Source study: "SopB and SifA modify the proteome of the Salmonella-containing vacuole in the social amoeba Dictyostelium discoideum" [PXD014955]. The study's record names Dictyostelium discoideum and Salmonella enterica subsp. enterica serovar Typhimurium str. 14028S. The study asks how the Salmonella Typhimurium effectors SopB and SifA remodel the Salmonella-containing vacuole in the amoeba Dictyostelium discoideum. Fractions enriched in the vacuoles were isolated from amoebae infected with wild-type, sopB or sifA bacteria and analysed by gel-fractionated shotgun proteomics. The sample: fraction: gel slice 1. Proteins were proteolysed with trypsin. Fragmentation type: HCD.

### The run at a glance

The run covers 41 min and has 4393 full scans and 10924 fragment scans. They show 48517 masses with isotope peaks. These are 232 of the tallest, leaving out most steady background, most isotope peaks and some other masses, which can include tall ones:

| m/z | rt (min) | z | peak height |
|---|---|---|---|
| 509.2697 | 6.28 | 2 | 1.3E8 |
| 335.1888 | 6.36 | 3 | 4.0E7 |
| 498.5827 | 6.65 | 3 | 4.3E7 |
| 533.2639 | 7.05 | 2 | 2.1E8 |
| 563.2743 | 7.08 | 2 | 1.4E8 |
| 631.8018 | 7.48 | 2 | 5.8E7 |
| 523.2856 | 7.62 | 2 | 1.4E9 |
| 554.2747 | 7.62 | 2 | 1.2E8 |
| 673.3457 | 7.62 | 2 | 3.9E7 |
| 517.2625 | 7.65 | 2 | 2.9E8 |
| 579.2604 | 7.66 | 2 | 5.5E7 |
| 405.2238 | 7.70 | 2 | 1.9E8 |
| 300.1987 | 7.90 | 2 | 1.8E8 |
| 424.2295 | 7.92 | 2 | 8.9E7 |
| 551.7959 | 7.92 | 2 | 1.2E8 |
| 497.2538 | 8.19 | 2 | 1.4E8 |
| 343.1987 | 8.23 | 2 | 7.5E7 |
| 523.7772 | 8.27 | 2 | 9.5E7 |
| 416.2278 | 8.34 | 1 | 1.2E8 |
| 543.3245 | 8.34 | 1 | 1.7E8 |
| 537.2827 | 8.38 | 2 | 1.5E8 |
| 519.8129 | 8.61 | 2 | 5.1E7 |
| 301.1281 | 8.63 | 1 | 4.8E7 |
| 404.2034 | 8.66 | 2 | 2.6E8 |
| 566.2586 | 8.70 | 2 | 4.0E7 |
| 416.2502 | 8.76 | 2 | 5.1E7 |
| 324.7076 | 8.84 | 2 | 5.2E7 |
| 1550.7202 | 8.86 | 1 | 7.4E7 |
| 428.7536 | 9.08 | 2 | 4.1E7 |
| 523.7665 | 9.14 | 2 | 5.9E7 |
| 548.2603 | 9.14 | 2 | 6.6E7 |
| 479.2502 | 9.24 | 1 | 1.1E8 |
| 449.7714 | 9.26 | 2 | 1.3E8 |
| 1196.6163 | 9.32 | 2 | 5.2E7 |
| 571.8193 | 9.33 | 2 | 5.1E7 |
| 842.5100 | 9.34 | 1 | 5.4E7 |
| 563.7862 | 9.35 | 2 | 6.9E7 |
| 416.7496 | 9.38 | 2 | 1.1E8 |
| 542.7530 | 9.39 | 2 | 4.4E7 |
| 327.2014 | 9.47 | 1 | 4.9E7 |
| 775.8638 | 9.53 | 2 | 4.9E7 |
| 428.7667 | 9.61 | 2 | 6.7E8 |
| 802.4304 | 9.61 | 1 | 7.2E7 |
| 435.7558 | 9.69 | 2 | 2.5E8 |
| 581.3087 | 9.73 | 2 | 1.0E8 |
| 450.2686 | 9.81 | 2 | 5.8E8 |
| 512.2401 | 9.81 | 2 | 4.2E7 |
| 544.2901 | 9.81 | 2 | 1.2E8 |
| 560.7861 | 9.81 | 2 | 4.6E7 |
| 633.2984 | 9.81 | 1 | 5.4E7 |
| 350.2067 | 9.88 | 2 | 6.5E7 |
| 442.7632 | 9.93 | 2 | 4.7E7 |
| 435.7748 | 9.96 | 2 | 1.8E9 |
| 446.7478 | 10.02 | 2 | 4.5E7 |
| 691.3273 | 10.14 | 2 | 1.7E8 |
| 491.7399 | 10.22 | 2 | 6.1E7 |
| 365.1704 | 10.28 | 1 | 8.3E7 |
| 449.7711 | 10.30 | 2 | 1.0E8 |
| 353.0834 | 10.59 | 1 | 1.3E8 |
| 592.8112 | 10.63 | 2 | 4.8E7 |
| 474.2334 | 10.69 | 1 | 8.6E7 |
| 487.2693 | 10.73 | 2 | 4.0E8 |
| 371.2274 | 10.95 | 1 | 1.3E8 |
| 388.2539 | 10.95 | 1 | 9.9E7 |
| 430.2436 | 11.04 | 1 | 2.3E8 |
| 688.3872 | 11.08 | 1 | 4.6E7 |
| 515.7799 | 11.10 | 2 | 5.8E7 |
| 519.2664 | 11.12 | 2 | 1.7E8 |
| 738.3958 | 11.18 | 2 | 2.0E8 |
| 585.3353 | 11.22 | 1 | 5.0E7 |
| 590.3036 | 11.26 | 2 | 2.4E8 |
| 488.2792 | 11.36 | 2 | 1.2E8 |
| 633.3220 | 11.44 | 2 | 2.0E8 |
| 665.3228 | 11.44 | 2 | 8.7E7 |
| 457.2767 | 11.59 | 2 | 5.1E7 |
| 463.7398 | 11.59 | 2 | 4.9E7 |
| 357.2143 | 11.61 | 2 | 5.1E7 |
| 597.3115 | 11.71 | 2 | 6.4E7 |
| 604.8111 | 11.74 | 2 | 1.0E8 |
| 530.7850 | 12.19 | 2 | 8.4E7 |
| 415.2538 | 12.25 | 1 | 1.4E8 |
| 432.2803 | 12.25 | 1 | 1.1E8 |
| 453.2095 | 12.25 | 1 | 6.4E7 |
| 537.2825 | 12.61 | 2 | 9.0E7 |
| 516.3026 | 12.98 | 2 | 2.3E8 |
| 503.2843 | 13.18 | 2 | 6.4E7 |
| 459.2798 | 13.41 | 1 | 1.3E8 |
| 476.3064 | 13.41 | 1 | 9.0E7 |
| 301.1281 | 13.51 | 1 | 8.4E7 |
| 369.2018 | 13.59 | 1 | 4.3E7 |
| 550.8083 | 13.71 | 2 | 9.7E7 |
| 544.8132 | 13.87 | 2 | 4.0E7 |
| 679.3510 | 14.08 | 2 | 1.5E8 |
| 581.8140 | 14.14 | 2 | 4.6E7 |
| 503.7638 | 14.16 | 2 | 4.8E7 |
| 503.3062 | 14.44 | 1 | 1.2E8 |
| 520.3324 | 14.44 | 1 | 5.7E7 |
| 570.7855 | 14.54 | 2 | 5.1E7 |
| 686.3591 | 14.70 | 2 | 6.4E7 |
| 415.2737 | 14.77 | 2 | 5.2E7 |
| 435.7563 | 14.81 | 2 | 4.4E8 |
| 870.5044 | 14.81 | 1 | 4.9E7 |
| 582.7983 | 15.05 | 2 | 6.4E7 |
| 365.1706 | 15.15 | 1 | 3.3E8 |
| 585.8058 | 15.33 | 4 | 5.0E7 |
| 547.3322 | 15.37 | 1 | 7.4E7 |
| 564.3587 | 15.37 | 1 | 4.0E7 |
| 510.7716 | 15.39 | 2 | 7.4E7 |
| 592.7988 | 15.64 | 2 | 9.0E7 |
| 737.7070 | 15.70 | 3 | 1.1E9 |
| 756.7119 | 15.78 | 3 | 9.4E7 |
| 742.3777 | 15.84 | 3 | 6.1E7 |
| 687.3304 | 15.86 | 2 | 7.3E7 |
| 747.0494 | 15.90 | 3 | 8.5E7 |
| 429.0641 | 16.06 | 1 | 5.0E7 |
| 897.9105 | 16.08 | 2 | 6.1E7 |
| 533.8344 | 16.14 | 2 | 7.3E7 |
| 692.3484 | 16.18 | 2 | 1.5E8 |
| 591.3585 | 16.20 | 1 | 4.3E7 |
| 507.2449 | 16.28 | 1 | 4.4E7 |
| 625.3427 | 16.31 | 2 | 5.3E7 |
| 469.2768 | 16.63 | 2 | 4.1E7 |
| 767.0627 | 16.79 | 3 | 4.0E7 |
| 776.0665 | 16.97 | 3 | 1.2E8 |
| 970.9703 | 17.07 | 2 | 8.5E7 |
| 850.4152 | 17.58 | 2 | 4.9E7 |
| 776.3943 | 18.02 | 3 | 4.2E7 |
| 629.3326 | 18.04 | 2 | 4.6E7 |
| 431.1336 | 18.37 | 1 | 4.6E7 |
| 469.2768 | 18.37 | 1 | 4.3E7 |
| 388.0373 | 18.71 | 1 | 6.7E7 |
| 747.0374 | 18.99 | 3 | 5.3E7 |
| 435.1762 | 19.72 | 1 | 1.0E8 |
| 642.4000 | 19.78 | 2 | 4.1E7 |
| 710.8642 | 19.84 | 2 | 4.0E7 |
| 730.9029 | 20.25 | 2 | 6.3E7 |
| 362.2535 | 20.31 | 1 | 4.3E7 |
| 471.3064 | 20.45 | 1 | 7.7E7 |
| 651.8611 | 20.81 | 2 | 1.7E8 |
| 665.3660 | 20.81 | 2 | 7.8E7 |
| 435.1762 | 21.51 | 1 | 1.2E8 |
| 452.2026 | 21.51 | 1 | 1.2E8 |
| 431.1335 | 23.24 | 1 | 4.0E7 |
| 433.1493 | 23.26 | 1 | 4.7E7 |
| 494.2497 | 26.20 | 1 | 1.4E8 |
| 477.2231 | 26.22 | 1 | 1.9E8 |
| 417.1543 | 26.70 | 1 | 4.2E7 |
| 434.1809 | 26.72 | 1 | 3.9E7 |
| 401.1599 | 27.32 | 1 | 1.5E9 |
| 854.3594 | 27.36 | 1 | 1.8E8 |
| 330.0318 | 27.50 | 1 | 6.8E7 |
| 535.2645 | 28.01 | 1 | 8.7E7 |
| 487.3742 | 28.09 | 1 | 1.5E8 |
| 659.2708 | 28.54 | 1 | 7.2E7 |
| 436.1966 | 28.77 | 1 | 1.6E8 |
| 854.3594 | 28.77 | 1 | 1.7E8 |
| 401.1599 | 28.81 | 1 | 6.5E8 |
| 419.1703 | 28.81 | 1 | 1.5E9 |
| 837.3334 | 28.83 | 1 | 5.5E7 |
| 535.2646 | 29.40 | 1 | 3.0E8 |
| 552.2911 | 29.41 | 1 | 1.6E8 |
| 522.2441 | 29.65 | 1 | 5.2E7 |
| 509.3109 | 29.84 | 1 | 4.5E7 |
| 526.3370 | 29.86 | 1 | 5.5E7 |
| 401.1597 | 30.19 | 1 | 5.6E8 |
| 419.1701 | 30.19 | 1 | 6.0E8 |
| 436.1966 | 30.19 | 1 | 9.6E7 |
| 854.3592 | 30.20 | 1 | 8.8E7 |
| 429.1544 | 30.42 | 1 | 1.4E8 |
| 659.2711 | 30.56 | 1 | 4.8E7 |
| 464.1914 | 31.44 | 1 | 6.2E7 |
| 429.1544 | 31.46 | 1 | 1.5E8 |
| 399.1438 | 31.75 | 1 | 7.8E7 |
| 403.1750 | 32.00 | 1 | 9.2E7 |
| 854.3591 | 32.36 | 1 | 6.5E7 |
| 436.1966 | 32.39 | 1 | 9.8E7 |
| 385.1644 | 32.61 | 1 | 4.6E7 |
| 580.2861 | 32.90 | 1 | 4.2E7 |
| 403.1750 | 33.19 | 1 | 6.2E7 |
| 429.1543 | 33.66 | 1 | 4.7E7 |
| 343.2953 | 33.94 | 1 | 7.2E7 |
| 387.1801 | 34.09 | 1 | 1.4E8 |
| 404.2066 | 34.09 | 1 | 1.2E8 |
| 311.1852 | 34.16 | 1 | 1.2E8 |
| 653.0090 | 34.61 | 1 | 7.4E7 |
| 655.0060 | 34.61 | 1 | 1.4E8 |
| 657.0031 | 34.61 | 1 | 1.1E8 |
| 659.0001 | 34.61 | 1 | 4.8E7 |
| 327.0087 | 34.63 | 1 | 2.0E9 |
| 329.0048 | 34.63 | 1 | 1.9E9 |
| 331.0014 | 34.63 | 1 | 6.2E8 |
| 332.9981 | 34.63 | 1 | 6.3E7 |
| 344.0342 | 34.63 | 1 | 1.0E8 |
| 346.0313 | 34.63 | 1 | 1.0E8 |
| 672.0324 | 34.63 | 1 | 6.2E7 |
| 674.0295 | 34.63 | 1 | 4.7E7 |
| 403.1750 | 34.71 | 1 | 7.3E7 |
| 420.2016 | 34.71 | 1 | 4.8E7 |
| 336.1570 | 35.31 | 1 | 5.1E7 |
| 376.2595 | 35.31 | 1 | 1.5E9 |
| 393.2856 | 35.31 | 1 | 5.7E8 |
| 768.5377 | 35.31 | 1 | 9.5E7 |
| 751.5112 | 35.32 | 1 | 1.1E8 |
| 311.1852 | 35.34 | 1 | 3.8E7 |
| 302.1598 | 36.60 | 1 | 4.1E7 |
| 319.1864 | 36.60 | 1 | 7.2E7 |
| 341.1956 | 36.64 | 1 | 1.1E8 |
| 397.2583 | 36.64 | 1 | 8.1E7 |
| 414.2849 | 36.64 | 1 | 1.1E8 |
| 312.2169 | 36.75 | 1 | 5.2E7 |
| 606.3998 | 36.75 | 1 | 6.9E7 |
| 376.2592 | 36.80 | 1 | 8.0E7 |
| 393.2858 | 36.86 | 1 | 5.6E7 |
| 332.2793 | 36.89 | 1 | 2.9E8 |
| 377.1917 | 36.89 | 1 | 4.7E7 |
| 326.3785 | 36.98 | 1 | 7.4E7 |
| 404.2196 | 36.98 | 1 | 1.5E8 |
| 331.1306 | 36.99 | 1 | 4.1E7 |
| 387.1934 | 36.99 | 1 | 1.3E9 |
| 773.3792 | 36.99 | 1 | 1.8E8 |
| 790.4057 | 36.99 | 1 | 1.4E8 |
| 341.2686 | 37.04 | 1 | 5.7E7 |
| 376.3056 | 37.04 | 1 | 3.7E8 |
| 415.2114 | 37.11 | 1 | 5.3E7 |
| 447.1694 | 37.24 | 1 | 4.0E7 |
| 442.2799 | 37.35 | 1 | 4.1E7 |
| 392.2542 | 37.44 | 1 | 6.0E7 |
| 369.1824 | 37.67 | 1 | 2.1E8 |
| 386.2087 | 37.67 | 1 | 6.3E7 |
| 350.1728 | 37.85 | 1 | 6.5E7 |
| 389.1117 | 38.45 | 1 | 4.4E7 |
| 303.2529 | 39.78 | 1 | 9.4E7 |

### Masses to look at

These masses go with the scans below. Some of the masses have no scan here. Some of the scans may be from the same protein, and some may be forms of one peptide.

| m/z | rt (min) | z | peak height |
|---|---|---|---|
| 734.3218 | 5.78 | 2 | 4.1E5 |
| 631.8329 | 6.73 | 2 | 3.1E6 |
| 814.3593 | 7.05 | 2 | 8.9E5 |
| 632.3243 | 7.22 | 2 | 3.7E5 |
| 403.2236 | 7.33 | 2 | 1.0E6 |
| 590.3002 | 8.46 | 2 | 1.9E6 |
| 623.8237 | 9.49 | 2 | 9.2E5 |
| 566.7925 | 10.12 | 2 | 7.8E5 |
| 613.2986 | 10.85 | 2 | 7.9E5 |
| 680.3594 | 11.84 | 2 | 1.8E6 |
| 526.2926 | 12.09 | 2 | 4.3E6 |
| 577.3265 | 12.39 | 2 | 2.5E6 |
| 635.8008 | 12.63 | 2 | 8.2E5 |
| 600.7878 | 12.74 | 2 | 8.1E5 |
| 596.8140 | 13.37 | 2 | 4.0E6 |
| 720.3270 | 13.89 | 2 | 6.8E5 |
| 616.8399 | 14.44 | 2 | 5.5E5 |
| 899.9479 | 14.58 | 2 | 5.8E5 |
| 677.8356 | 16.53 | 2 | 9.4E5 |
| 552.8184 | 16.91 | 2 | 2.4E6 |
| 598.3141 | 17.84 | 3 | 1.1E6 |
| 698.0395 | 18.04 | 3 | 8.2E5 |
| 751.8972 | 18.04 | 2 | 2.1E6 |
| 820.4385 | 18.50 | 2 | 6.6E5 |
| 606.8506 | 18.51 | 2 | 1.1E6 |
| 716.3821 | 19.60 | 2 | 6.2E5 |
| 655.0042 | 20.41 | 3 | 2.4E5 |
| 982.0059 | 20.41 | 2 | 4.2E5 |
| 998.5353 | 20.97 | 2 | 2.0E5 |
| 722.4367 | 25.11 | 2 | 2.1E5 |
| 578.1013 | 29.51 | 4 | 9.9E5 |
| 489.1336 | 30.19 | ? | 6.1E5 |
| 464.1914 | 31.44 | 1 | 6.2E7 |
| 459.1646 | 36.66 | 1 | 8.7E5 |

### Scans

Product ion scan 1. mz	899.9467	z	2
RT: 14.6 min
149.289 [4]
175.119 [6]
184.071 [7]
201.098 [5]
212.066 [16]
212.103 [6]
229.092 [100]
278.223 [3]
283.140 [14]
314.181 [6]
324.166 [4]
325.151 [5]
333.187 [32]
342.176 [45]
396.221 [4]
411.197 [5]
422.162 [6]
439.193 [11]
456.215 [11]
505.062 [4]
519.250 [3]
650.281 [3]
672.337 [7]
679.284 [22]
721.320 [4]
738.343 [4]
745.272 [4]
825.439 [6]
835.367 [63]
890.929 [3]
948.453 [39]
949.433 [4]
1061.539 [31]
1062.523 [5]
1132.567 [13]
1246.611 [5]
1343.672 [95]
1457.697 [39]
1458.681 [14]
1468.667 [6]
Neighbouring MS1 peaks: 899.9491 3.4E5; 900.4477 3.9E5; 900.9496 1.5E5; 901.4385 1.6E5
Top candidate: NNINPNALIGVC[Carbamidomethyl]ADGTR
Confidence: 99%
Next best: n/a
Annotated peaks:
175.12 → y_1
333.19 → y_3
519.25 → y_5
679.28 → y_6
835.37 → y_8
948.45 → y_9
1061.54 → y_10
1132.57 → y_11
1246.61 → y_12
1343.67 → y_13
672.34 → y_13^2+
1457.70 → y_14
229.09 → b_2
342.18 → b_3
456.22 → b_4
738.34 → b_7
212.07 → b_2-NH3
324.17 → b_3-H2O
325.15 → b_3-NH3
439.19 → b_4-NH3
650.28 → b_6-NH3
721.32 → b_7-NH3
201.10 → a_2
314.18 → a_3
890.93 → p-H2O^2+
212.10 → internal NP
283.14 → internal PNA
396.22 → internal PNAL

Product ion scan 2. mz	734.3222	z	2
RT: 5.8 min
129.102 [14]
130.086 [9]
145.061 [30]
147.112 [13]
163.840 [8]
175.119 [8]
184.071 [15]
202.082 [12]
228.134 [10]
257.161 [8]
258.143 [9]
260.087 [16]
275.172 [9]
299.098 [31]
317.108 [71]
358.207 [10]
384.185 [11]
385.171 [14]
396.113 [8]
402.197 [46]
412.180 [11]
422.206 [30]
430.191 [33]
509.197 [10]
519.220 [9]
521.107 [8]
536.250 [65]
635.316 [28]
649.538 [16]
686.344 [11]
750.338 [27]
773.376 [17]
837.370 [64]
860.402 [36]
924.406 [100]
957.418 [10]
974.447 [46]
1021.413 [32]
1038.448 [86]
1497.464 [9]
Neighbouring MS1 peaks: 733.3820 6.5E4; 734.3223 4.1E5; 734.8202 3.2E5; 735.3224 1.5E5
Top candidate: GSGDLNSSDVNM[Oxidation]QK
Confidence: 99%
Next best: n/a
Annotated peaks:
147.11 → y_1
275.17 → y_2
422.21 → y_3
536.25 → y_4
635.32 → y_5
750.34 → y_6
837.37 → y_7
924.41 → y_8
1038.45 → y_9
145.06 → b_2
202.08 → b_3
317.11 → b_4
430.19 → b_5
129.10 → y_1-H2O
130.09 → y_1-NH3
257.16 → y_2-H2O
258.14 → y_2-NH3
358.21 → y_3-CH4SO
519.22 → y_4-NH3
686.34 → y_6-CH4SO
773.38 → y_7-CH4SO
974.45 → y_9-CH4SO
1021.41 → y_9-NH3
184.07 → b_3-H2O
299.10 → b_4-H2O
412.18 → b_5-H2O
402.20 → a_5
228.13 → internal LN
260.09 → internal SGD

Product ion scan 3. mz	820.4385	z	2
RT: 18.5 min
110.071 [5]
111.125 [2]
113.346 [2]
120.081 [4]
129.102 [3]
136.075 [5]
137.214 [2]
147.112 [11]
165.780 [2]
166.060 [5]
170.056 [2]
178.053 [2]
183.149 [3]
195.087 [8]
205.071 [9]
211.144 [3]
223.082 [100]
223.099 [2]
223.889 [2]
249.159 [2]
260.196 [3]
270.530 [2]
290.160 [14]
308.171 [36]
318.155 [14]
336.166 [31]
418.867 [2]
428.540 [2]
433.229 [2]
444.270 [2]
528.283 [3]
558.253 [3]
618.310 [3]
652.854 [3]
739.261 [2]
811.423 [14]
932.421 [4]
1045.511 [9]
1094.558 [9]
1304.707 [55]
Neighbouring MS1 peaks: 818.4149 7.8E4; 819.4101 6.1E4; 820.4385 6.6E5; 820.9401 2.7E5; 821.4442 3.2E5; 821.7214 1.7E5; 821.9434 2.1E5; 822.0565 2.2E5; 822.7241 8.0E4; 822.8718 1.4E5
Top candidate: [Formyl]-HGIPLSTEQFEILK
Confidence: 40%
Next best: something else, 60%
Annotated peaks:
147.11 → y_1
260.20 → y_2
1094.56 → y_9
1304.71 → y_11
652.85 → y_11^2+
166.06 → b_1
223.08 → b_2
336.17 → b_3
129.10 → y_1-H2O
205.07 → b_2-H2O
318.16 → b_3-H2O
195.09 → a_2
308.17 → a_3
811.42 → p-H2O^2+
183.15 → internal IP-CO
211.14 → internal IP
110.07 → H immonium
120.08 → F immonium

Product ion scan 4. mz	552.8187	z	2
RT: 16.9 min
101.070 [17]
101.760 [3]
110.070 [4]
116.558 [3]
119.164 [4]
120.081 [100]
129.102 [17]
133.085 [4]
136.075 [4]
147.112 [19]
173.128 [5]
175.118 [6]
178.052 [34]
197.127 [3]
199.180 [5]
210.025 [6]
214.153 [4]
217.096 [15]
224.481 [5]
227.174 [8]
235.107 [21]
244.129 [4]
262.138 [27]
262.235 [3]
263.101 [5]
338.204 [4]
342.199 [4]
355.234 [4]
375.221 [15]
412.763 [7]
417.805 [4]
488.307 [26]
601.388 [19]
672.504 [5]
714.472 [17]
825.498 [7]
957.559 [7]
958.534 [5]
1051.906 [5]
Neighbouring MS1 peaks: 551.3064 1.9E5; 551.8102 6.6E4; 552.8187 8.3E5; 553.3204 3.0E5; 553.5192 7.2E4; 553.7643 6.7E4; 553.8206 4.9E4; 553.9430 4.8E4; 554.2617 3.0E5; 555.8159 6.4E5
Top candidate: FDQLLLLDK
Confidence: 99%
Next best: n/a
Annotated peaks:
147.11 → y_1
262.14 → y_2
375.22 → y_3
488.31 → y_4
601.39 → y_5
714.47 → y_6
957.56 → y_8
263.10 → b_2
129.10 → y_1-H2O
244.13 → y_2-H2O
412.76 → y_7-H2O^2+
235.11 → a_2
199.18 → internal LL-CO
227.17 → internal LL
342.20 → internal LLD
355.23 → internal QLL
101.07 → Q immonium
120.08 → F immonium

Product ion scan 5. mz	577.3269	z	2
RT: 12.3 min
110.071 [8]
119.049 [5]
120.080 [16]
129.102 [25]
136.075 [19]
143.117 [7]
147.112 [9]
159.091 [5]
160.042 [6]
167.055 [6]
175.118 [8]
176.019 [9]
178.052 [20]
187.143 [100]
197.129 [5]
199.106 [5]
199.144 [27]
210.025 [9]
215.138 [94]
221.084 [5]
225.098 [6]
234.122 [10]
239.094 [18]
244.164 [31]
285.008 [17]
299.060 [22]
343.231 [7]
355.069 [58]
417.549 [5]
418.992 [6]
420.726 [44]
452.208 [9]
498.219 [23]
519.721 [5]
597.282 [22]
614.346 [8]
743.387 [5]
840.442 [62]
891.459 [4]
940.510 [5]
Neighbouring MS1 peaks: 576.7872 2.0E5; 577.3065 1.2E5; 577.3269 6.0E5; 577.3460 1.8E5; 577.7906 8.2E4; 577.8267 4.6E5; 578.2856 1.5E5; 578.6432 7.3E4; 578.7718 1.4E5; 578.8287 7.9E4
Top candidate: TIVPEGVDVPK
Confidence: 99%
Next best: n/a
Annotated peaks:
147.11 → y_1
244.16 → y_2
343.23 → y_3
614.35 → y_6
743.39 → y_7
840.44 → y_8
420.73 → y_8^2+
215.14 → b_2
129.10 → y_1-H2O
197.13 → b_2-H2O
187.14 → a_2
498.22 → internal PEGVD
597.28 → internal PEGVDV

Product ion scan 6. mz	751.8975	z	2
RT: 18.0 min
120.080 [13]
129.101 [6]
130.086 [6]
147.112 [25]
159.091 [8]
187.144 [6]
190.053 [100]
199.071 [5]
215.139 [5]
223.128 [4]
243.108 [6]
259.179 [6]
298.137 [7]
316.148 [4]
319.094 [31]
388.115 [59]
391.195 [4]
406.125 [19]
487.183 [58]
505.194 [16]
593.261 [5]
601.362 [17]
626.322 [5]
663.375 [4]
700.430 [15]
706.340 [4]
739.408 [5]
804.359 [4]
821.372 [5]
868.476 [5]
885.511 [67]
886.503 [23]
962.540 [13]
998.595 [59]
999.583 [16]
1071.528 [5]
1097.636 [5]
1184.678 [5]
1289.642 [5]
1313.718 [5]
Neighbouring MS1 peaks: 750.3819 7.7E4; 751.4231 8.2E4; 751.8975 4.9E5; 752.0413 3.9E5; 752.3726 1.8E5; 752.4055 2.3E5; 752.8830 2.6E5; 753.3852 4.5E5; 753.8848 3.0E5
Top candidate: [Acetyl]-M[Oxidation]ESVIGQVNQVIK
Confidence: 99%
Next best: n/a
Annotated peaks:
147.11 → y_1
601.36 → y_5
700.43 → y_6
885.51 → y_8
998.60 → y_9
190.05 → b_1
319.09 → b_2
406.13 → b_3
505.19 → b_4
129.10 → y_1-H2O
130.09 → y_1-NH3
868.48 → y_8-NH3
388.12 → b_3-H2O
487.18 → b_4-H2O
243.11 → internal NQ
298.14 → internal ESV-H2O
316.15 → internal ESV

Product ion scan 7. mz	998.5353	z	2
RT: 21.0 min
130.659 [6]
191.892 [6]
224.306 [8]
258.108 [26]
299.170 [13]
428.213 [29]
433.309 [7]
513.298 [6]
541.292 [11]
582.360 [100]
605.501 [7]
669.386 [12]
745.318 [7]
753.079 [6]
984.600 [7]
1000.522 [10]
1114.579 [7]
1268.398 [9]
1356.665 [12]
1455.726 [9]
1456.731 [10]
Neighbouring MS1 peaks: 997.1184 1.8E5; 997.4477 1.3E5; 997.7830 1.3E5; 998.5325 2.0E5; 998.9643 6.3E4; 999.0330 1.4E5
Top candidate: GIQEIVNELTETSPPIQK
Confidence: 90%
Next best: n/a
Annotated peaks:
582.36 → y_5
669.39 → y_6
1000.52 → y_9
1356.67 → y_12
299.17 → b_3
428.21 → b_4
541.29 → b_5
513.30 → a_5
258.11 → internal QE

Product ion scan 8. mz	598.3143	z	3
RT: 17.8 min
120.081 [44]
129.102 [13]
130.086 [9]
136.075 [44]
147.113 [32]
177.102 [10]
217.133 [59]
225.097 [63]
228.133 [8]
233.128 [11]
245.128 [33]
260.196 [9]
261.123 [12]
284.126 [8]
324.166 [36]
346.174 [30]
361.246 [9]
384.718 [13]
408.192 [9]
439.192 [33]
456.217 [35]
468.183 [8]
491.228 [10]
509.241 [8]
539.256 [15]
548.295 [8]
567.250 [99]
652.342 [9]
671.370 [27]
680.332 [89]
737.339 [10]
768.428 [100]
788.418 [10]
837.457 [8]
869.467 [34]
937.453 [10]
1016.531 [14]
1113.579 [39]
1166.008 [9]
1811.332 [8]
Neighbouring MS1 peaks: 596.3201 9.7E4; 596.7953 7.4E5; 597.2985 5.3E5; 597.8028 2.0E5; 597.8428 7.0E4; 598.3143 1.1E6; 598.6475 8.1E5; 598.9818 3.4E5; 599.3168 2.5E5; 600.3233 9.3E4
Top candidate: SHVDQIPFTPYFTIK
Confidence: 99%
Next best: n/a
Annotated peaks:
147.11 → y_1
260.20 → y_2
361.25 → y_3
671.37 → y_5
768.43 → y_6
384.72 → y_6^2+
869.47 → y_7
1016.53 → y_8
1113.58 → y_9
225.10 → b_2
324.17 → b_3
439.19 → b_4
567.25 → b_5
284.13 → b_5^2+
680.33 → b_6
129.10 → y_1-H2O
130.09 → y_1-NH3
548.30 → y_9-H2O^2+
539.26 → a_5
652.34 → a_6
217.13 → internal PF-CO
233.13 → internal PY-CO
245.13 → internal PF
261.12 → internal PY
346.17 → internal PFT
408.19 → internal PYF
509.24 → internal FTPY
120.08 → F immonium
136.08 → Y immonium

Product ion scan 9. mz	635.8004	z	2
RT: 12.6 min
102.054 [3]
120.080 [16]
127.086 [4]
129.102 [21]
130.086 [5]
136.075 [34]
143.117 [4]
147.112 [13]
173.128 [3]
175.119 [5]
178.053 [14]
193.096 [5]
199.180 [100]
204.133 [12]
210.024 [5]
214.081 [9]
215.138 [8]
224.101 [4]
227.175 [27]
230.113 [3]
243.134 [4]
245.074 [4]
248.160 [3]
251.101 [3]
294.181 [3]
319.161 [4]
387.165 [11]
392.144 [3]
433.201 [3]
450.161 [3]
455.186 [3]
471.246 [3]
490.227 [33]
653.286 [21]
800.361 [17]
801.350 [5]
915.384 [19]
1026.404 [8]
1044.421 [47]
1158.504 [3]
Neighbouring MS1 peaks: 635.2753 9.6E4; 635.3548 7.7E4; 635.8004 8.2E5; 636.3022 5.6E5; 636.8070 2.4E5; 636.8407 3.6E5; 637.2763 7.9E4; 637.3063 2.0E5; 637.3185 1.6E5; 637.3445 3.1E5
Top candidate: LIEDFYGNDGK
Confidence: 99%
Next best: n/a
Annotated peaks:
147.11 → y_1
204.13 → y_2
319.16 → y_3
433.20 → y_4
490.23 → y_5
653.29 → y_6
800.36 → y_7
915.38 → y_8
1044.42 → y_9
227.18 → b_2
471.25 → b_4
129.10 → y_1-H2O
130.09 → y_1-NH3
1026.40 → y_9-H2O
199.18 → a_2
215.14 → internal IE-CO
243.13 → internal IE
245.07 → internal ED
392.14 → internal EDF
450.16 → internal YGND
102.05 → E immonium
120.08 → F immonium
136.08 → Y immonium

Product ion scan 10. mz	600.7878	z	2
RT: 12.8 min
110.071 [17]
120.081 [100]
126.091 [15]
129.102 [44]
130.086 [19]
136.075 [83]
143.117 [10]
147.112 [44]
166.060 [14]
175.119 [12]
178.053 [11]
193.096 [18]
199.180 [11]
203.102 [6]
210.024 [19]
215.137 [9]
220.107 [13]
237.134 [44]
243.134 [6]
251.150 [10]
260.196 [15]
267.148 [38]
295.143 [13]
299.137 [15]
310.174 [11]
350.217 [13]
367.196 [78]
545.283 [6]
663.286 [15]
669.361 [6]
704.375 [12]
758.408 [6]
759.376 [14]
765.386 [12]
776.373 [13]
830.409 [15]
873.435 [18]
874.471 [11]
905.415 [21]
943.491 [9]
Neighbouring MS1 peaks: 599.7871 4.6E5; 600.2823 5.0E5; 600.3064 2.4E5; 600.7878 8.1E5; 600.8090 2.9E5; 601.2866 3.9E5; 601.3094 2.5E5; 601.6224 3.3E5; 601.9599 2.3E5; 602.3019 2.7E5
Top candidate: FFEIDENTGK isolated at M+1
Confidence: 65%
Next best: something else, 35%
Annotated peaks:
147.11 → y_1
663.29 → y_6
776.37 → y_7
905.42 → y_8
295.14 → b_2
129.10 → y_1-H2O
130.09 → y_1-NH3
267.15 → a_2
120.08 → F immonium

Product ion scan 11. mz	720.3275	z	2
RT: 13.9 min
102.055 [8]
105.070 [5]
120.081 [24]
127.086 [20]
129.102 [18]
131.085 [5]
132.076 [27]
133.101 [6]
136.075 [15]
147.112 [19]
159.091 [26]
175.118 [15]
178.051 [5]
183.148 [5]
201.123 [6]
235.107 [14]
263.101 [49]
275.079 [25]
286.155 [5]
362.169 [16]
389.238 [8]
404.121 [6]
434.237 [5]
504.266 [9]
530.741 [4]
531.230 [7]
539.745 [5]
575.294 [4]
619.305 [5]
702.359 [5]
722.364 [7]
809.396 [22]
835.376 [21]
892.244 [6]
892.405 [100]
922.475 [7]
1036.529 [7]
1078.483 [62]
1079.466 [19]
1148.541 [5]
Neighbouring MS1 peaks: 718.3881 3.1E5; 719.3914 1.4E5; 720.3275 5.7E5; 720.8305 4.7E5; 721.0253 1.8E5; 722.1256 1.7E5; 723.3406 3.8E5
Top candidate: NC[Carbamidomethyl]ENLSFADIEK
Confidence: 99%
Next best: n/a
Annotated peaks:
147.11 → y_1
389.24 → y_3
504.27 → y_4
575.29 → y_5
722.36 → y_6
809.40 → y_7
922.48 → y_8
1036.53 → y_9
275.08 → b_2
404.12 → b_3
129.10 → y_1-H2O
1148.54 → y_10-NH3
102.06 → E immonium
120.08 → F immonium

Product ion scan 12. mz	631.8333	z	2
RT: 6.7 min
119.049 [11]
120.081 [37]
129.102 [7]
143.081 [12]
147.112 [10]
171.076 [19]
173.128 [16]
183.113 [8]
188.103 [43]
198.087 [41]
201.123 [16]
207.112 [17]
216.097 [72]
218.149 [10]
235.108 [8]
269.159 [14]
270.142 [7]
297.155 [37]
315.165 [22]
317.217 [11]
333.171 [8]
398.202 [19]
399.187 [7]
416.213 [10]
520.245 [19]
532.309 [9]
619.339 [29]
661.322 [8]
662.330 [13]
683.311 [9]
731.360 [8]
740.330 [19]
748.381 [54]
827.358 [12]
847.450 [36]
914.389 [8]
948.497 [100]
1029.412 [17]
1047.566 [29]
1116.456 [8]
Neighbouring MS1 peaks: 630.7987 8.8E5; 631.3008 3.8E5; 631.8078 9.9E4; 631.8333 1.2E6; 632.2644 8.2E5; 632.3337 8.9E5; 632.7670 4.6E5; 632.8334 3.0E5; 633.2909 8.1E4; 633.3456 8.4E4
Top candidate: NTVTVESSQVAK
Confidence: 99%
Next best: n/a
Annotated peaks:
147.11 → y_1
218.15 → y_2
317.22 → y_3
532.31 → y_5
619.34 → y_6
748.38 → y_7
847.45 → y_8
948.50 → y_9
1047.57 → y_10
216.10 → b_2
315.17 → b_3
416.21 → b_4
731.36 → b_7
129.10 → y_1-H2O
201.12 → y_2-NH3
198.09 → b_2-H2O
297.16 → b_3-H2O
398.20 → b_4-H2O
399.19 → b_4-NH3
188.10 → a_2

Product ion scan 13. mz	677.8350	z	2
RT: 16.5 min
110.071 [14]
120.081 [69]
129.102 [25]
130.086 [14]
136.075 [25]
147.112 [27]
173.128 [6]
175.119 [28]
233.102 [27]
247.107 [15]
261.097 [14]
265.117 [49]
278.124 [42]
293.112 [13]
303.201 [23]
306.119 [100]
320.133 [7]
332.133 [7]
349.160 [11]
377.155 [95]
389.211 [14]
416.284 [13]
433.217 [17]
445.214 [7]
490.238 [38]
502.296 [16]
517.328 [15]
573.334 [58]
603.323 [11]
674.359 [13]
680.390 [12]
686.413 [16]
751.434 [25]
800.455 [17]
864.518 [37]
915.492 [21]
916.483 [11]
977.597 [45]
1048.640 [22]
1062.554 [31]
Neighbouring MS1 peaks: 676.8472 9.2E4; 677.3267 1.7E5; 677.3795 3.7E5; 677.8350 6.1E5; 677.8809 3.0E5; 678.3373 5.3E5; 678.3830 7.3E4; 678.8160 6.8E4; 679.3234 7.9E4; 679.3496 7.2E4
Top candidate: EYFDNIALVDR
Confidence: 99%
Next best: n/a
Annotated peaks:
175.12 → y_1
389.21 → y_3
502.30 → y_4
573.33 → y_5
686.41 → y_6
800.46 → y_7
915.49 → y_8
1062.55 → y_9
293.11 → b_2
265.12 → a_2
120.08 → F immonium
136.08 → Y immonium

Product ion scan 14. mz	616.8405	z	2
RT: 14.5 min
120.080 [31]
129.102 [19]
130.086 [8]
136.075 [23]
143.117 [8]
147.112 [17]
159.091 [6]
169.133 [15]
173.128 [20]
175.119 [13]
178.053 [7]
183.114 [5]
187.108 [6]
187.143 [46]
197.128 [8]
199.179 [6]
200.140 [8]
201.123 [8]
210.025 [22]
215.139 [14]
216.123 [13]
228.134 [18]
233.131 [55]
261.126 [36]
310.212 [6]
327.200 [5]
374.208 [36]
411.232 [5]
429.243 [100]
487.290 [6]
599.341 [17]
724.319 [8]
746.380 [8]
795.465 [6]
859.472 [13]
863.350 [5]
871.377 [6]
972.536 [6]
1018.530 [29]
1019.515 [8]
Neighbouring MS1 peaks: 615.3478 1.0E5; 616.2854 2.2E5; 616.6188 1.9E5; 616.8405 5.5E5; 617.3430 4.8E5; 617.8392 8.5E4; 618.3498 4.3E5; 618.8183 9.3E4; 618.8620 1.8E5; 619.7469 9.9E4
Top candidate: M[Oxidation]ILLM[Oxidation]GIPGAGK
Confidence: 95%
Next best: n/a
Annotated peaks:
147.11 → y_1
429.24 → y_5
599.34 → y_7
746.38 → y_8
859.47 → y_9
972.54 → y_10
261.13 → b_2
374.21 → b_3
487.29 → b_4
129.10 → y_1-H2O
130.09 → y_1-NH3
187.11 → y_2-NH3
795.47 → y_9-CH4SO
197.13 → b_2-CH4SO
310.21 → b_3-CH4SO
233.13 → a_2

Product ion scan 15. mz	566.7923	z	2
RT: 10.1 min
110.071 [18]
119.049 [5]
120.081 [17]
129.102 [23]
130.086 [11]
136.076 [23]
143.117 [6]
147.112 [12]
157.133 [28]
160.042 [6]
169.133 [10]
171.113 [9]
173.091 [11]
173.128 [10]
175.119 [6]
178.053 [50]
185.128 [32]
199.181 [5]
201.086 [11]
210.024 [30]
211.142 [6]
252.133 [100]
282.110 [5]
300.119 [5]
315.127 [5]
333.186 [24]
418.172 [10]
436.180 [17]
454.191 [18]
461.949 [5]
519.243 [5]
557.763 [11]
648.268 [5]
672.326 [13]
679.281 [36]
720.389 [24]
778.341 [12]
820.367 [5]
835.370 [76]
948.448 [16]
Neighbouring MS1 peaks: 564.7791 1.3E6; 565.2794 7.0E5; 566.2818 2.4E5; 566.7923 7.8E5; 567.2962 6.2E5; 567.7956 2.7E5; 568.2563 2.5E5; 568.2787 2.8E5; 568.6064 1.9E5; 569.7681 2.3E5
Against scan 1, this peptide measures about 666.31 Da lighter. The peaks in common include scan 1's y_1, y_3, y_5, y_6, y_8 and y_9.
Top candidate: ALIGVC[Carbamidomethyl]ADGTR
Confidence: 99%
Next best: n/a
Annotated peaks:
175.12 → y_1
333.19 → y_3
519.24 → y_5
679.28 → y_6
778.34 → y_7
835.37 → y_8
948.45 → y_9
185.13 → b_2
157.13 → a_2

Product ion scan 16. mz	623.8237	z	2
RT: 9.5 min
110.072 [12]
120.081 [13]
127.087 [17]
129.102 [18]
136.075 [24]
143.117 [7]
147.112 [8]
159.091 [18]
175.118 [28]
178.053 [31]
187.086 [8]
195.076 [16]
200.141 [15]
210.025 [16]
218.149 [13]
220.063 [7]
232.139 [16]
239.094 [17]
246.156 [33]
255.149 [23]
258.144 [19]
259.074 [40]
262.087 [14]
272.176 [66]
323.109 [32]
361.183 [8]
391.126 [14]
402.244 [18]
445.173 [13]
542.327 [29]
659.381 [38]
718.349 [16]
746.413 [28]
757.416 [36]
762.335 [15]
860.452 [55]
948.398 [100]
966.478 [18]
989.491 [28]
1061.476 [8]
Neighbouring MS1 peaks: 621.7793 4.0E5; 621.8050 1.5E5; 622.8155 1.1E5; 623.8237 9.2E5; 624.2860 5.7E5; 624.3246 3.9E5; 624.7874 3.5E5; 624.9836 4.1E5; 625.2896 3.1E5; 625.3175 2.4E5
Top candidate: SGLENSGSIAVGR
Confidence: 99%
Next best: n/a
Annotated peaks:
175.12 → y_1
232.14 → y_2
402.24 → y_4
659.38 → y_7
746.41 → y_8
860.45 → y_9
989.49 → y_10
258.14 → b_3

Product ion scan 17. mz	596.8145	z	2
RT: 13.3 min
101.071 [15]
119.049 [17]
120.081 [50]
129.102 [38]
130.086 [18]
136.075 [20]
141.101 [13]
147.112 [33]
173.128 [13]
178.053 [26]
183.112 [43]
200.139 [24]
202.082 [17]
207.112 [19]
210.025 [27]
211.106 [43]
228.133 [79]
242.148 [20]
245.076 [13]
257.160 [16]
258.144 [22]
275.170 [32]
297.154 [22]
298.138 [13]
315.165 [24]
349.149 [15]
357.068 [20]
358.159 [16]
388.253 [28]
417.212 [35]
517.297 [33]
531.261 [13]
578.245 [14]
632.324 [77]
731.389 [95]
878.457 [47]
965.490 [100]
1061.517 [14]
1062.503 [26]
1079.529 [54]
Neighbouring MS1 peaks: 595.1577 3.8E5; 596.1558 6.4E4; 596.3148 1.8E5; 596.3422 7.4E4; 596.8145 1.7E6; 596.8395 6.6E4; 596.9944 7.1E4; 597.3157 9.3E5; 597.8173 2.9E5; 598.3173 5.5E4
Top candidate: INSFVDELQK
Confidence: 99%
Next best: n/a
Annotated peaks:
147.11 → y_1
275.17 → y_2
388.25 → y_3
517.30 → y_4
632.32 → y_5
731.39 → y_6
878.46 → y_7
965.49 → y_8
1079.53 → y_9
228.13 → b_2
315.17 → b_3
129.10 → y_1-H2O
130.09 → y_1-NH3
257.16 → y_2-H2O
258.14 → y_2-NH3
1061.52 → y_9-H2O
1062.50 → y_9-NH3
531.26 → y_9-H2O^2+
211.11 → b_2-NH3
297.15 → b_3-H2O
298.14 → b_3-NH3
200.14 → a_2
202.08 → internal NS
242.15 → internal LQ
245.08 → internal DE
349.15 → internal NSF
358.16 → internal DEL
101.07 → Q immonium
120.08 → F immonium

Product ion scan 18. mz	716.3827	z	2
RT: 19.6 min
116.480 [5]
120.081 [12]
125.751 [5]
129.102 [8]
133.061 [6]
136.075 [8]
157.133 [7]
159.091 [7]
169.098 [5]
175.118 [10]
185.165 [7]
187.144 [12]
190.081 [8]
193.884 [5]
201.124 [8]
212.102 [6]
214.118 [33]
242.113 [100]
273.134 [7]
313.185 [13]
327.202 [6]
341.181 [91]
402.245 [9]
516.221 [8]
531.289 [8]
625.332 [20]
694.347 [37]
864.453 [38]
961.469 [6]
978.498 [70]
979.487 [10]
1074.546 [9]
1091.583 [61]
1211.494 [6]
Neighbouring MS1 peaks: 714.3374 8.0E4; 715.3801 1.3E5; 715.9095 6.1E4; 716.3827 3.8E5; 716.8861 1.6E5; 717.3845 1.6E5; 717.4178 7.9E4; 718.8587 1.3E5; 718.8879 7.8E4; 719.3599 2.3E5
Top candidate: [Formyl]-NVVINGIYEAGVR
Confidence: 90%
Next best: n/a
Annotated peaks:
175.12 → y_1
402.25 → y_4
531.29 → y_5
694.35 → y_6
864.45 → y_8
978.50 → y_9
1091.58 → y_10
242.11 → b_2
341.18 → b_3
625.33 → b_6
961.47 → y_9-NH3
1074.55 → y_10-NH3
214.12 → a_2
313.19 → a_3
327.20 → internal VIN
136.08 → Y immonium

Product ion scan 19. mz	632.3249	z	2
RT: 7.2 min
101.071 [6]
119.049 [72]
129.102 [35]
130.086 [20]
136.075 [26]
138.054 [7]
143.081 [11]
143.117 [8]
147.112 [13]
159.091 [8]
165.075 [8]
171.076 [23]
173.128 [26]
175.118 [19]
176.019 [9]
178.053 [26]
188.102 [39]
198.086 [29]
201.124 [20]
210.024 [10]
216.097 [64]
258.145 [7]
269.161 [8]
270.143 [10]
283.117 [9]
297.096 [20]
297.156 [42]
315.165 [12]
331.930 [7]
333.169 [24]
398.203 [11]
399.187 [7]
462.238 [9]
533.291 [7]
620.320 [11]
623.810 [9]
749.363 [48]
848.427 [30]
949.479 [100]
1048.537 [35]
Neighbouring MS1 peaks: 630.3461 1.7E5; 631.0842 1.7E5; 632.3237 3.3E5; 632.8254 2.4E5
Compared with scan 12, the neutral mass is about 0.98 Da heavier. Recurring here: that scan's b_2, b_3 and y_1. Shifted by that mass: that scan's y_5 to 533.29, y_6 to 620.32, y_7 to 749.36, y_8 to 848.43, y_9 to 949.48.
Top candidate: NTVTVESSQ[Deamidated]VAK
Confidence: 90%
Next best: n/a
Annotated peaks:
147.11 → y_1
533.29 → y_5
620.32 → y_6
749.36 → y_7
848.43 → y_8
949.48 → y_9
1048.54 → y_10
216.10 → b_2
315.17 → b_3
129.10 → y_1-H2O
130.09 → y_1-NH3
201.12 → y_2-NH3
198.09 → b_2-H2O
297.16 → b_3-H2O
398.20 → b_4-H2O
399.19 → b_4-NH3
188.10 → a_2
623.81 → p-NH3^2+

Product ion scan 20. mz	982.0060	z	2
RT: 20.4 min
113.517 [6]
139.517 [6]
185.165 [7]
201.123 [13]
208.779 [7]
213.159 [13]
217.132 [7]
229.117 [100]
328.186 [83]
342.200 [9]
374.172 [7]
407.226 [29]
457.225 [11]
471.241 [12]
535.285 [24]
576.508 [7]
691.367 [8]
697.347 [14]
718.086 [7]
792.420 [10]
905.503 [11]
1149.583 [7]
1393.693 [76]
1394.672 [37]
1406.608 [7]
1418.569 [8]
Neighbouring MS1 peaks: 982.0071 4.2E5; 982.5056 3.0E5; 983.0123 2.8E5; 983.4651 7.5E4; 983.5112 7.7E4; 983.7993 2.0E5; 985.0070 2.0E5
Top candidate: VEVIEPFEDLTGVGAPYK
Confidence: 99%
Next best: n/a
Annotated peaks:
407.23 → y_3
535.29 → y_5
691.37 → y_7
792.42 → y_8
905.50 → y_9
1149.58 → y_11
1393.69 → y_13
697.35 → y_13^2+
229.12 → b_2
328.19 → b_3
201.12 → a_2
185.17 → internal VI-CO
213.16 → internal VI
342.20 → internal EVI
471.24 → internal EVIE

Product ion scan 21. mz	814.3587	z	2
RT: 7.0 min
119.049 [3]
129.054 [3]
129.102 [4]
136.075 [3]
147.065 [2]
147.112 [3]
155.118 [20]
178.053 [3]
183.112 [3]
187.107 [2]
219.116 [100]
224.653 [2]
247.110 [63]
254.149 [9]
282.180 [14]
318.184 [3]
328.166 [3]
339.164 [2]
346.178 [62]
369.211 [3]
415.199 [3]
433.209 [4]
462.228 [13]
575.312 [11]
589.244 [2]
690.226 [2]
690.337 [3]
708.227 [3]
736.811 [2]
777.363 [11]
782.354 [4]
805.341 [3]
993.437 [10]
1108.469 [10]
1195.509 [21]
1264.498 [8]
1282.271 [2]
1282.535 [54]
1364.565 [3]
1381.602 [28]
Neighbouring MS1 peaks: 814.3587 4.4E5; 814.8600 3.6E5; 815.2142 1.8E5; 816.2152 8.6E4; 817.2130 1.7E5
Top candidate: M[Oxidation]VVSSDSESDLNSNK
Confidence: 99%
Next best: n/a
Annotated peaks:
147.11 → y_1
462.23 → y_4
575.31 → y_5
690.34 → y_6
777.36 → y_7
993.44 → y_9
1108.47 → y_10
1195.51 → y_11
1282.54 → y_12
1381.60 → y_13
247.11 → b_2
346.18 → b_3
433.21 → b_4
129.10 → y_1-H2O
589.24 → y_11-H2O^2+
1364.57 → y_13-NH3
183.11 → b_2-CH4SO
282.18 → b_3-CH4SO
328.17 → b_3-H2O
369.21 → b_4-CH4SO
415.20 → b_4-H2O
219.12 → a_2
318.18 → a_3
782.35 → p-CH4SO^2+
187.11 → internal VS

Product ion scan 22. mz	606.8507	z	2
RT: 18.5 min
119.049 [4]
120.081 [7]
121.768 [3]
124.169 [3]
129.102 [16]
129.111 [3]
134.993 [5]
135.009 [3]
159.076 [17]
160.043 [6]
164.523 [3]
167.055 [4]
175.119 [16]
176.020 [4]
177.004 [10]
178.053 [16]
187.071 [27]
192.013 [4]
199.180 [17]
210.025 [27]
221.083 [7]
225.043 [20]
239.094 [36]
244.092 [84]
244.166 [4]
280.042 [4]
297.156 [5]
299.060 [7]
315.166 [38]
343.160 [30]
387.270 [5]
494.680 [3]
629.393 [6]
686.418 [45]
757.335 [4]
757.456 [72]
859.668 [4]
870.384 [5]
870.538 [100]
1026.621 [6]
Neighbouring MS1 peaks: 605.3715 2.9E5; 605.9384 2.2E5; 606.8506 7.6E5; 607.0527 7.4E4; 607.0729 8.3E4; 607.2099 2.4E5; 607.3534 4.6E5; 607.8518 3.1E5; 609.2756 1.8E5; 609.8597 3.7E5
Top candidate: DAGVIAGLEVLR
Confidence: 99%
Next best: n/a
Annotated peaks:
175.12 → y_1
387.27 → y_3
629.39 → y_5
686.42 → y_6
757.46 → y_7
870.54 → y_8
1026.62 → y_10
187.07 → b_2
244.09 → b_3
343.16 → b_4
159.08 → a_2
315.17 → a_4

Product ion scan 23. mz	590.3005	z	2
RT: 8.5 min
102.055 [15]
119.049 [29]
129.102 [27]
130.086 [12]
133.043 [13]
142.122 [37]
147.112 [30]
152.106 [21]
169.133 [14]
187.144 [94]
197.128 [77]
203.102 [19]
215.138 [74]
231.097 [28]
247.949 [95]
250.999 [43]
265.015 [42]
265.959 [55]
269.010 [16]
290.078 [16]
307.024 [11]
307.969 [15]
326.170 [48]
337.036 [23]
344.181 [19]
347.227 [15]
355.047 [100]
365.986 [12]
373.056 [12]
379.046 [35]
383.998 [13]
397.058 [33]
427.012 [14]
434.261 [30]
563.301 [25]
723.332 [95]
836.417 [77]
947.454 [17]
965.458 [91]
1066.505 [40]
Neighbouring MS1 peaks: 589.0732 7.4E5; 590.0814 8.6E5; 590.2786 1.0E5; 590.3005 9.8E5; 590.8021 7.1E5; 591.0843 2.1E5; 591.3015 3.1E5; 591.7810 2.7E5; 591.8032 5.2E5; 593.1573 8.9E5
Top candidate: LTEIC[Carbamidomethyl]ESTVK
Confidence: 99%
Next best: n/a
Annotated peaks:
147.11 → y_1
347.23 → y_3
434.26 → y_4
563.30 → y_5
723.33 → y_6
836.42 → y_7
965.46 → y_8
1066.51 → y_9
215.14 → b_2
344.18 → b_3
129.10 → y_1-H2O
130.09 → y_1-NH3
947.45 → y_8-H2O
197.13 → b_2-H2O
326.17 → b_3-H2O
187.14 → a_2
203.10 → internal TE-CO
231.10 → internal TE
290.08 → internal C[Carbamidomethyl]E
102.06 → E immonium
133.04 → C(cam) immonium

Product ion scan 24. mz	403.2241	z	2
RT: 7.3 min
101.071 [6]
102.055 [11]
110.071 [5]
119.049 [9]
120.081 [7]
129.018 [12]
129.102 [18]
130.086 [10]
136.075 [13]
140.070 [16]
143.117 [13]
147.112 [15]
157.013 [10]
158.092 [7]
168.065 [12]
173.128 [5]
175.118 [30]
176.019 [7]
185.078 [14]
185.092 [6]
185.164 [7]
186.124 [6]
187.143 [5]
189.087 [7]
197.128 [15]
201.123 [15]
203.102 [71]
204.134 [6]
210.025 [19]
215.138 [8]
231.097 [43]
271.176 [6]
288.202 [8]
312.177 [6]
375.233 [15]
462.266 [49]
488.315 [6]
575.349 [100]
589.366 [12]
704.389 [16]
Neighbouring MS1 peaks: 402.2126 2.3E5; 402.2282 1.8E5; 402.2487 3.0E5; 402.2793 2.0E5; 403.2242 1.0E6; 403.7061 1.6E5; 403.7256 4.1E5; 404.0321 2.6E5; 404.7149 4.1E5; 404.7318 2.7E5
Top candidate: TELSSLR
Confidence: 98%
Next best: n/a
Annotated peaks:
175.12 → y_1
288.20 → y_2
375.23 → y_3
462.27 → y_4
575.35 → y_5
704.39 → y_6
231.10 → b_2
158.09 → y_1-NH3
271.18 → y_2-NH3
203.10 → a_2
173.13 → internal LS-CO
201.12 → internal LS
102.06 → E immonium

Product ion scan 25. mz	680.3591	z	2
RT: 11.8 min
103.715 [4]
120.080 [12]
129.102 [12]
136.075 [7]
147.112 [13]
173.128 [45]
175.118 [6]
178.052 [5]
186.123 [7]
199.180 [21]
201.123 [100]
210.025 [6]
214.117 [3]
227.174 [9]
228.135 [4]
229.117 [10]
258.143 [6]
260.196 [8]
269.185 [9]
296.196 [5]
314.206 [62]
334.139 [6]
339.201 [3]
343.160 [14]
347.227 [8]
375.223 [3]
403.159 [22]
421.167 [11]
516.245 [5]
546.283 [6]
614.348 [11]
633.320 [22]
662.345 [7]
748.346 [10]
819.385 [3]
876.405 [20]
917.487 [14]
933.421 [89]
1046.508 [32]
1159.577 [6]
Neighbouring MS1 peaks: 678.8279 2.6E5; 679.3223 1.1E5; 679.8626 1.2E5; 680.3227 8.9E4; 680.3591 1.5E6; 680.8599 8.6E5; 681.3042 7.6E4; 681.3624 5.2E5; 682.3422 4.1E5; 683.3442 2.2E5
Top candidate: SLLLGGADSGNVEK
Confidence: 99%
Next best: n/a
Annotated peaks:
147.11 → y_1
375.22 → y_3
546.28 → y_5
633.32 → y_6
748.35 → y_7
819.39 → y_8
876.41 → y_9
933.42 → y_10
1046.51 → y_11
1159.58 → y_12
201.12 → b_2
314.21 → b_3
129.10 → y_1-H2O
258.14 → y_2-H2O
296.20 → b_3-H2O
173.13 → a_2
186.12 → internal NV-CO
199.18 → internal LL-CO
214.12 → internal NV
227.17 → internal LL
228.14 → internal LGG
229.12 → internal VE
343.16 → internal NVE

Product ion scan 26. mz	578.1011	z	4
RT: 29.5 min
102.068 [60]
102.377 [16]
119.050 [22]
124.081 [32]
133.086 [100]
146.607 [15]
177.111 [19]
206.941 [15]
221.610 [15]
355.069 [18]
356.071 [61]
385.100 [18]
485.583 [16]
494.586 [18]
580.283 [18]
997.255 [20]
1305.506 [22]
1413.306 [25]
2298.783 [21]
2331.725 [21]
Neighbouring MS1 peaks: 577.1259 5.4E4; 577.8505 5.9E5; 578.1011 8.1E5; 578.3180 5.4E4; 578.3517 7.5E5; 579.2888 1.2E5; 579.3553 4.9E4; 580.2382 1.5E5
Top candidate: no reliable match

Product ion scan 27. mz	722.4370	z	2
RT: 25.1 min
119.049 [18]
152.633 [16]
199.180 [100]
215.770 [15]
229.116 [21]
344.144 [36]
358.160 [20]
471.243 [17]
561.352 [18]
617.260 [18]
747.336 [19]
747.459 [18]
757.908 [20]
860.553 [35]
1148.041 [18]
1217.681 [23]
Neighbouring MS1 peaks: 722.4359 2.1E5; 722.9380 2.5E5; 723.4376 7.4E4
Top candidate: LIDEILSVLSLTK
Confidence: 90%
Next best: n/a
Annotated peaks:
561.35 → y_5
747.46 → y_7
860.55 → y_8
1217.68 → y_11
471.24 → b_4
199.18 → a_2
229.12 → internal ID
358.16 → internal IDE

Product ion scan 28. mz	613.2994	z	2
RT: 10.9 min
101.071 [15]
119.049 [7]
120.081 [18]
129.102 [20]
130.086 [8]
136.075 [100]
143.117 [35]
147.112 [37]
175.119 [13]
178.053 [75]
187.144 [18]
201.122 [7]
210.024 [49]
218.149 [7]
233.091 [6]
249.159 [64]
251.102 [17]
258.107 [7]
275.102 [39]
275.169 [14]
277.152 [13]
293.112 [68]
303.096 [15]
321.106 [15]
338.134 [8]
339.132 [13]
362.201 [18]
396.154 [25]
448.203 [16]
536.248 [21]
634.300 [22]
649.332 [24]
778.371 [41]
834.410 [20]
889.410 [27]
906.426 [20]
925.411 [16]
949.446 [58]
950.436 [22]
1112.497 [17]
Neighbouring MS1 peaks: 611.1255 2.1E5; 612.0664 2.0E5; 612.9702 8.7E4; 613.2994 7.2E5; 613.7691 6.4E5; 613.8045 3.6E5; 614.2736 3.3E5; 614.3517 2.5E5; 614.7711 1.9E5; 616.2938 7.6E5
Top candidate: IYDSLSVDGEK
Confidence: 99%
Next best: n/a
Annotated peaks:
147.11 → y_1
448.20 → y_4
634.30 → y_6
834.41 → y_8
949.45 → y_9
1112.50 → y_10
277.15 → b_2
950.44 → b_9
129.10 → y_1-H2O
130.09 → y_1-NH3
249.16 → a_2
136.08 → Y immonium

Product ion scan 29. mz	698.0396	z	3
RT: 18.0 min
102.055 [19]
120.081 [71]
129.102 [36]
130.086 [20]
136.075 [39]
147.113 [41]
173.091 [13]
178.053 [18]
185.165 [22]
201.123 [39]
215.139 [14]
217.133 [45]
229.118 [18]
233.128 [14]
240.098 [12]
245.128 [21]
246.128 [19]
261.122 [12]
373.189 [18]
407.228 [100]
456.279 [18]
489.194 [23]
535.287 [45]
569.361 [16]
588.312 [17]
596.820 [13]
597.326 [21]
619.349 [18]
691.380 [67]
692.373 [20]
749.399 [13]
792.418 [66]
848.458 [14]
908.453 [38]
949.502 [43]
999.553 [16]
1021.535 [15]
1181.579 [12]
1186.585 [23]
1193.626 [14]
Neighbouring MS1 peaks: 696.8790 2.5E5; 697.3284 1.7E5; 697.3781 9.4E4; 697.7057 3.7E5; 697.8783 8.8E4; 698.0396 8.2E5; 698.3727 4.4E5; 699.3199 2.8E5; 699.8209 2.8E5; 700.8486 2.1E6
Top candidate: KVEVIEPFEDLTGVGAPYK isolated at M+1
Confidence: 90%
Next best: n/a
Annotated peaks:
147.11 → y_1
407.23 → y_3
535.29 → y_5
691.38 → y_7
792.42 → y_8
456.28 → b_4
569.36 → b_5
1186.59 → b_10
129.10 → y_1-H2O
130.09 → y_1-NH3
201.12 → internal VE-CO
215.14 → internal LT
217.13 → internal PF-CO
229.12 → internal VE
233.13 → internal PY-CO
245.13 → internal PF
261.12 → internal PY
489.19 → internal PFED
102.06 → E immonium
120.08 → F immonium
136.08 → Y immonium

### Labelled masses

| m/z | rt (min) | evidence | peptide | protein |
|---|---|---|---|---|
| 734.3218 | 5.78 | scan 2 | GSGDLNSSDVNM[Oxidation]QK | Uncharacterized protein (Q54L13) |
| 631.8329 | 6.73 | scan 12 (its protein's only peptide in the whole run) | NTVTVESSQVAK | rpl27 (rests on one peptide) |
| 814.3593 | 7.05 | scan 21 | M[Oxidation]VVSSDSESDLNSNK | Phosphatidylethanolamine N-methyltransferase (Q86IF9) |
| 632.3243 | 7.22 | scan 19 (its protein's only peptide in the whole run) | NTVTVESSQ[Deamidated]VAK | rpl27 (rests on one peptide) |
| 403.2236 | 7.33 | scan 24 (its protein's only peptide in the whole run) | TELSSLR | rpl35 (rests on one peptide) |
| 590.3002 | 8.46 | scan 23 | LTEIC[Carbamidomethyl]ESTVK | Calcineurin-like phosphoesterase domain-containing protein (Q54PY8) |
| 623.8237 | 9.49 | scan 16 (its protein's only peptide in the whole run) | SGLENSGSIAVGR | Uncharacterized protein (Q54DJ7) (rests on one peptide) |
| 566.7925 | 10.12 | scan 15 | ALIGVC[Carbamidomethyl]ADGTR | Phosphatidylethanolamine N-methyltransferase (Q86IF9) |
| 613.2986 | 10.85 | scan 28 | IYDSLSVDGEK | Uncharacterized protein (Q54L13) |
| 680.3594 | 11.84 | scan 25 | SLLLGGADSGNVEK | abcG3 |
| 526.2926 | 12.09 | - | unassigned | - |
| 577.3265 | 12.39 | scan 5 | TIVPEGVDVPK | abcG3 |
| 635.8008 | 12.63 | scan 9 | LIEDFYGNDGK | pigN |
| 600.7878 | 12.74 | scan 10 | FFEIDENTGK isolated at M+1 (uncertain) | pigN, if the peptide is right |
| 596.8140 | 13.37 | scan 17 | INSFVDELQK | Phosphatidylethanolamine N-methyltransferase (Q86IF9) |
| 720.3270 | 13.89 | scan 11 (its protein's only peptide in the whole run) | NC[Carbamidomethyl]ENLSFADIEK | odhB (rests on one peptide) |
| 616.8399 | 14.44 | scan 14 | M[Oxidation]ILLM[Oxidation]GIPGAGK | abcG3 |
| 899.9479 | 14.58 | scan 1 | NNINPNALIGVC[Carbamidomethyl]ADGTR | Phosphatidylethanolamine N-methyltransferase (Q86IF9) |
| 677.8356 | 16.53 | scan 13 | EYFDNIALVDR | pigN |
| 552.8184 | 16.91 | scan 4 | FDQLLLLDK | abcG3 |
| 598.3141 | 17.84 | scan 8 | SHVDQIPFTPYFTIK | cytB |
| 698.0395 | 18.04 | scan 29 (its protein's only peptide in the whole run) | KVEVIEPFEDLTGVGAPYK isolated at M+1 | Transmembrane protein (Q7KWR8) (rests on one peptide) |
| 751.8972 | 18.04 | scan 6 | [Acetyl]-M[Oxidation]ESVIGQVNQVIK | mpdu1 |
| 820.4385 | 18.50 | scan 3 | [Formyl]-HGIPLSTEQFEILK (only a guess) | Phosphatidylethanolamine N-methyltransferase (Q86IF9), if the peptide is right |
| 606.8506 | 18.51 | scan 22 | DAGVIAGLEVLR | bip2 |
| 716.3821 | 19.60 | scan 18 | [Formyl]-NVVINGIYEAGVR | cytB |
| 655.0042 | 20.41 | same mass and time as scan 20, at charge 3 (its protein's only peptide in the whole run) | VEVIEPFEDLTGVGAPYK | Transmembrane protein (Q7KWR8) (rests on one peptide) |
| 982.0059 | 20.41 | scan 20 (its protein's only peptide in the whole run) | VEVIEPFEDLTGVGAPYK | Transmembrane protein (Q7KWR8) (rests on one peptide) |
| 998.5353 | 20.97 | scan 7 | GIQEIVNELTETSPPIQK | Phosphatidylethanolamine N-methyltransferase (Q86IF9) |
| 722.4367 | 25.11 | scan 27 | LIDEILSVLSLTK | abcG3 |
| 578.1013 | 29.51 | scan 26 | unassigned | - |
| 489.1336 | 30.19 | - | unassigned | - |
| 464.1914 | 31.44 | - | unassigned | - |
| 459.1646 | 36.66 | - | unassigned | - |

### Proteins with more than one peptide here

- Scans 1, 7, 15, 17 and 21: 5 peptides of Phosphatidylethanolamine N-methyltransferase (DDB_G0272678, Q86IF9). These scans cover residues 97-128, 636-653 and 673-682 of its 736 residues. Scan 3 may belong here too.
- Scans 2 and 28: 2 peptides of Uncharacterized protein (DDB_G0286979, Q54L13). These scans cover residues 347-360 and 577-587 of its 627 residues.
- Scans 4, 5, 14, 25 and 27: 5 peptides of ABC transporter G family member 3 (abcG3, Q8T690). These scans cover residues 139-150, 392-405, 909-921, 1002-1010 and 1082-1092 of its 1393 residues.
- Scans 8 and 18: 2 peptides of Cytochrome b (cytB, Q37311). These scans cover residues 7-19 and 214-228 of its 389 residues.
- Scans 9 and 13: 2 peptides of GPI ethanolamine phosphate transferase 1 (pigN, Q54WY9). These scans cover residues 257-267 and 275-285 of its 1032 residues. Scan 10 may belong here too.
- Scans 20 and 29: 2 peptides of Transmembrane protein (DDB_G0276291, Q7KWR8). These scans cover residues 10-28 of its 132 residues.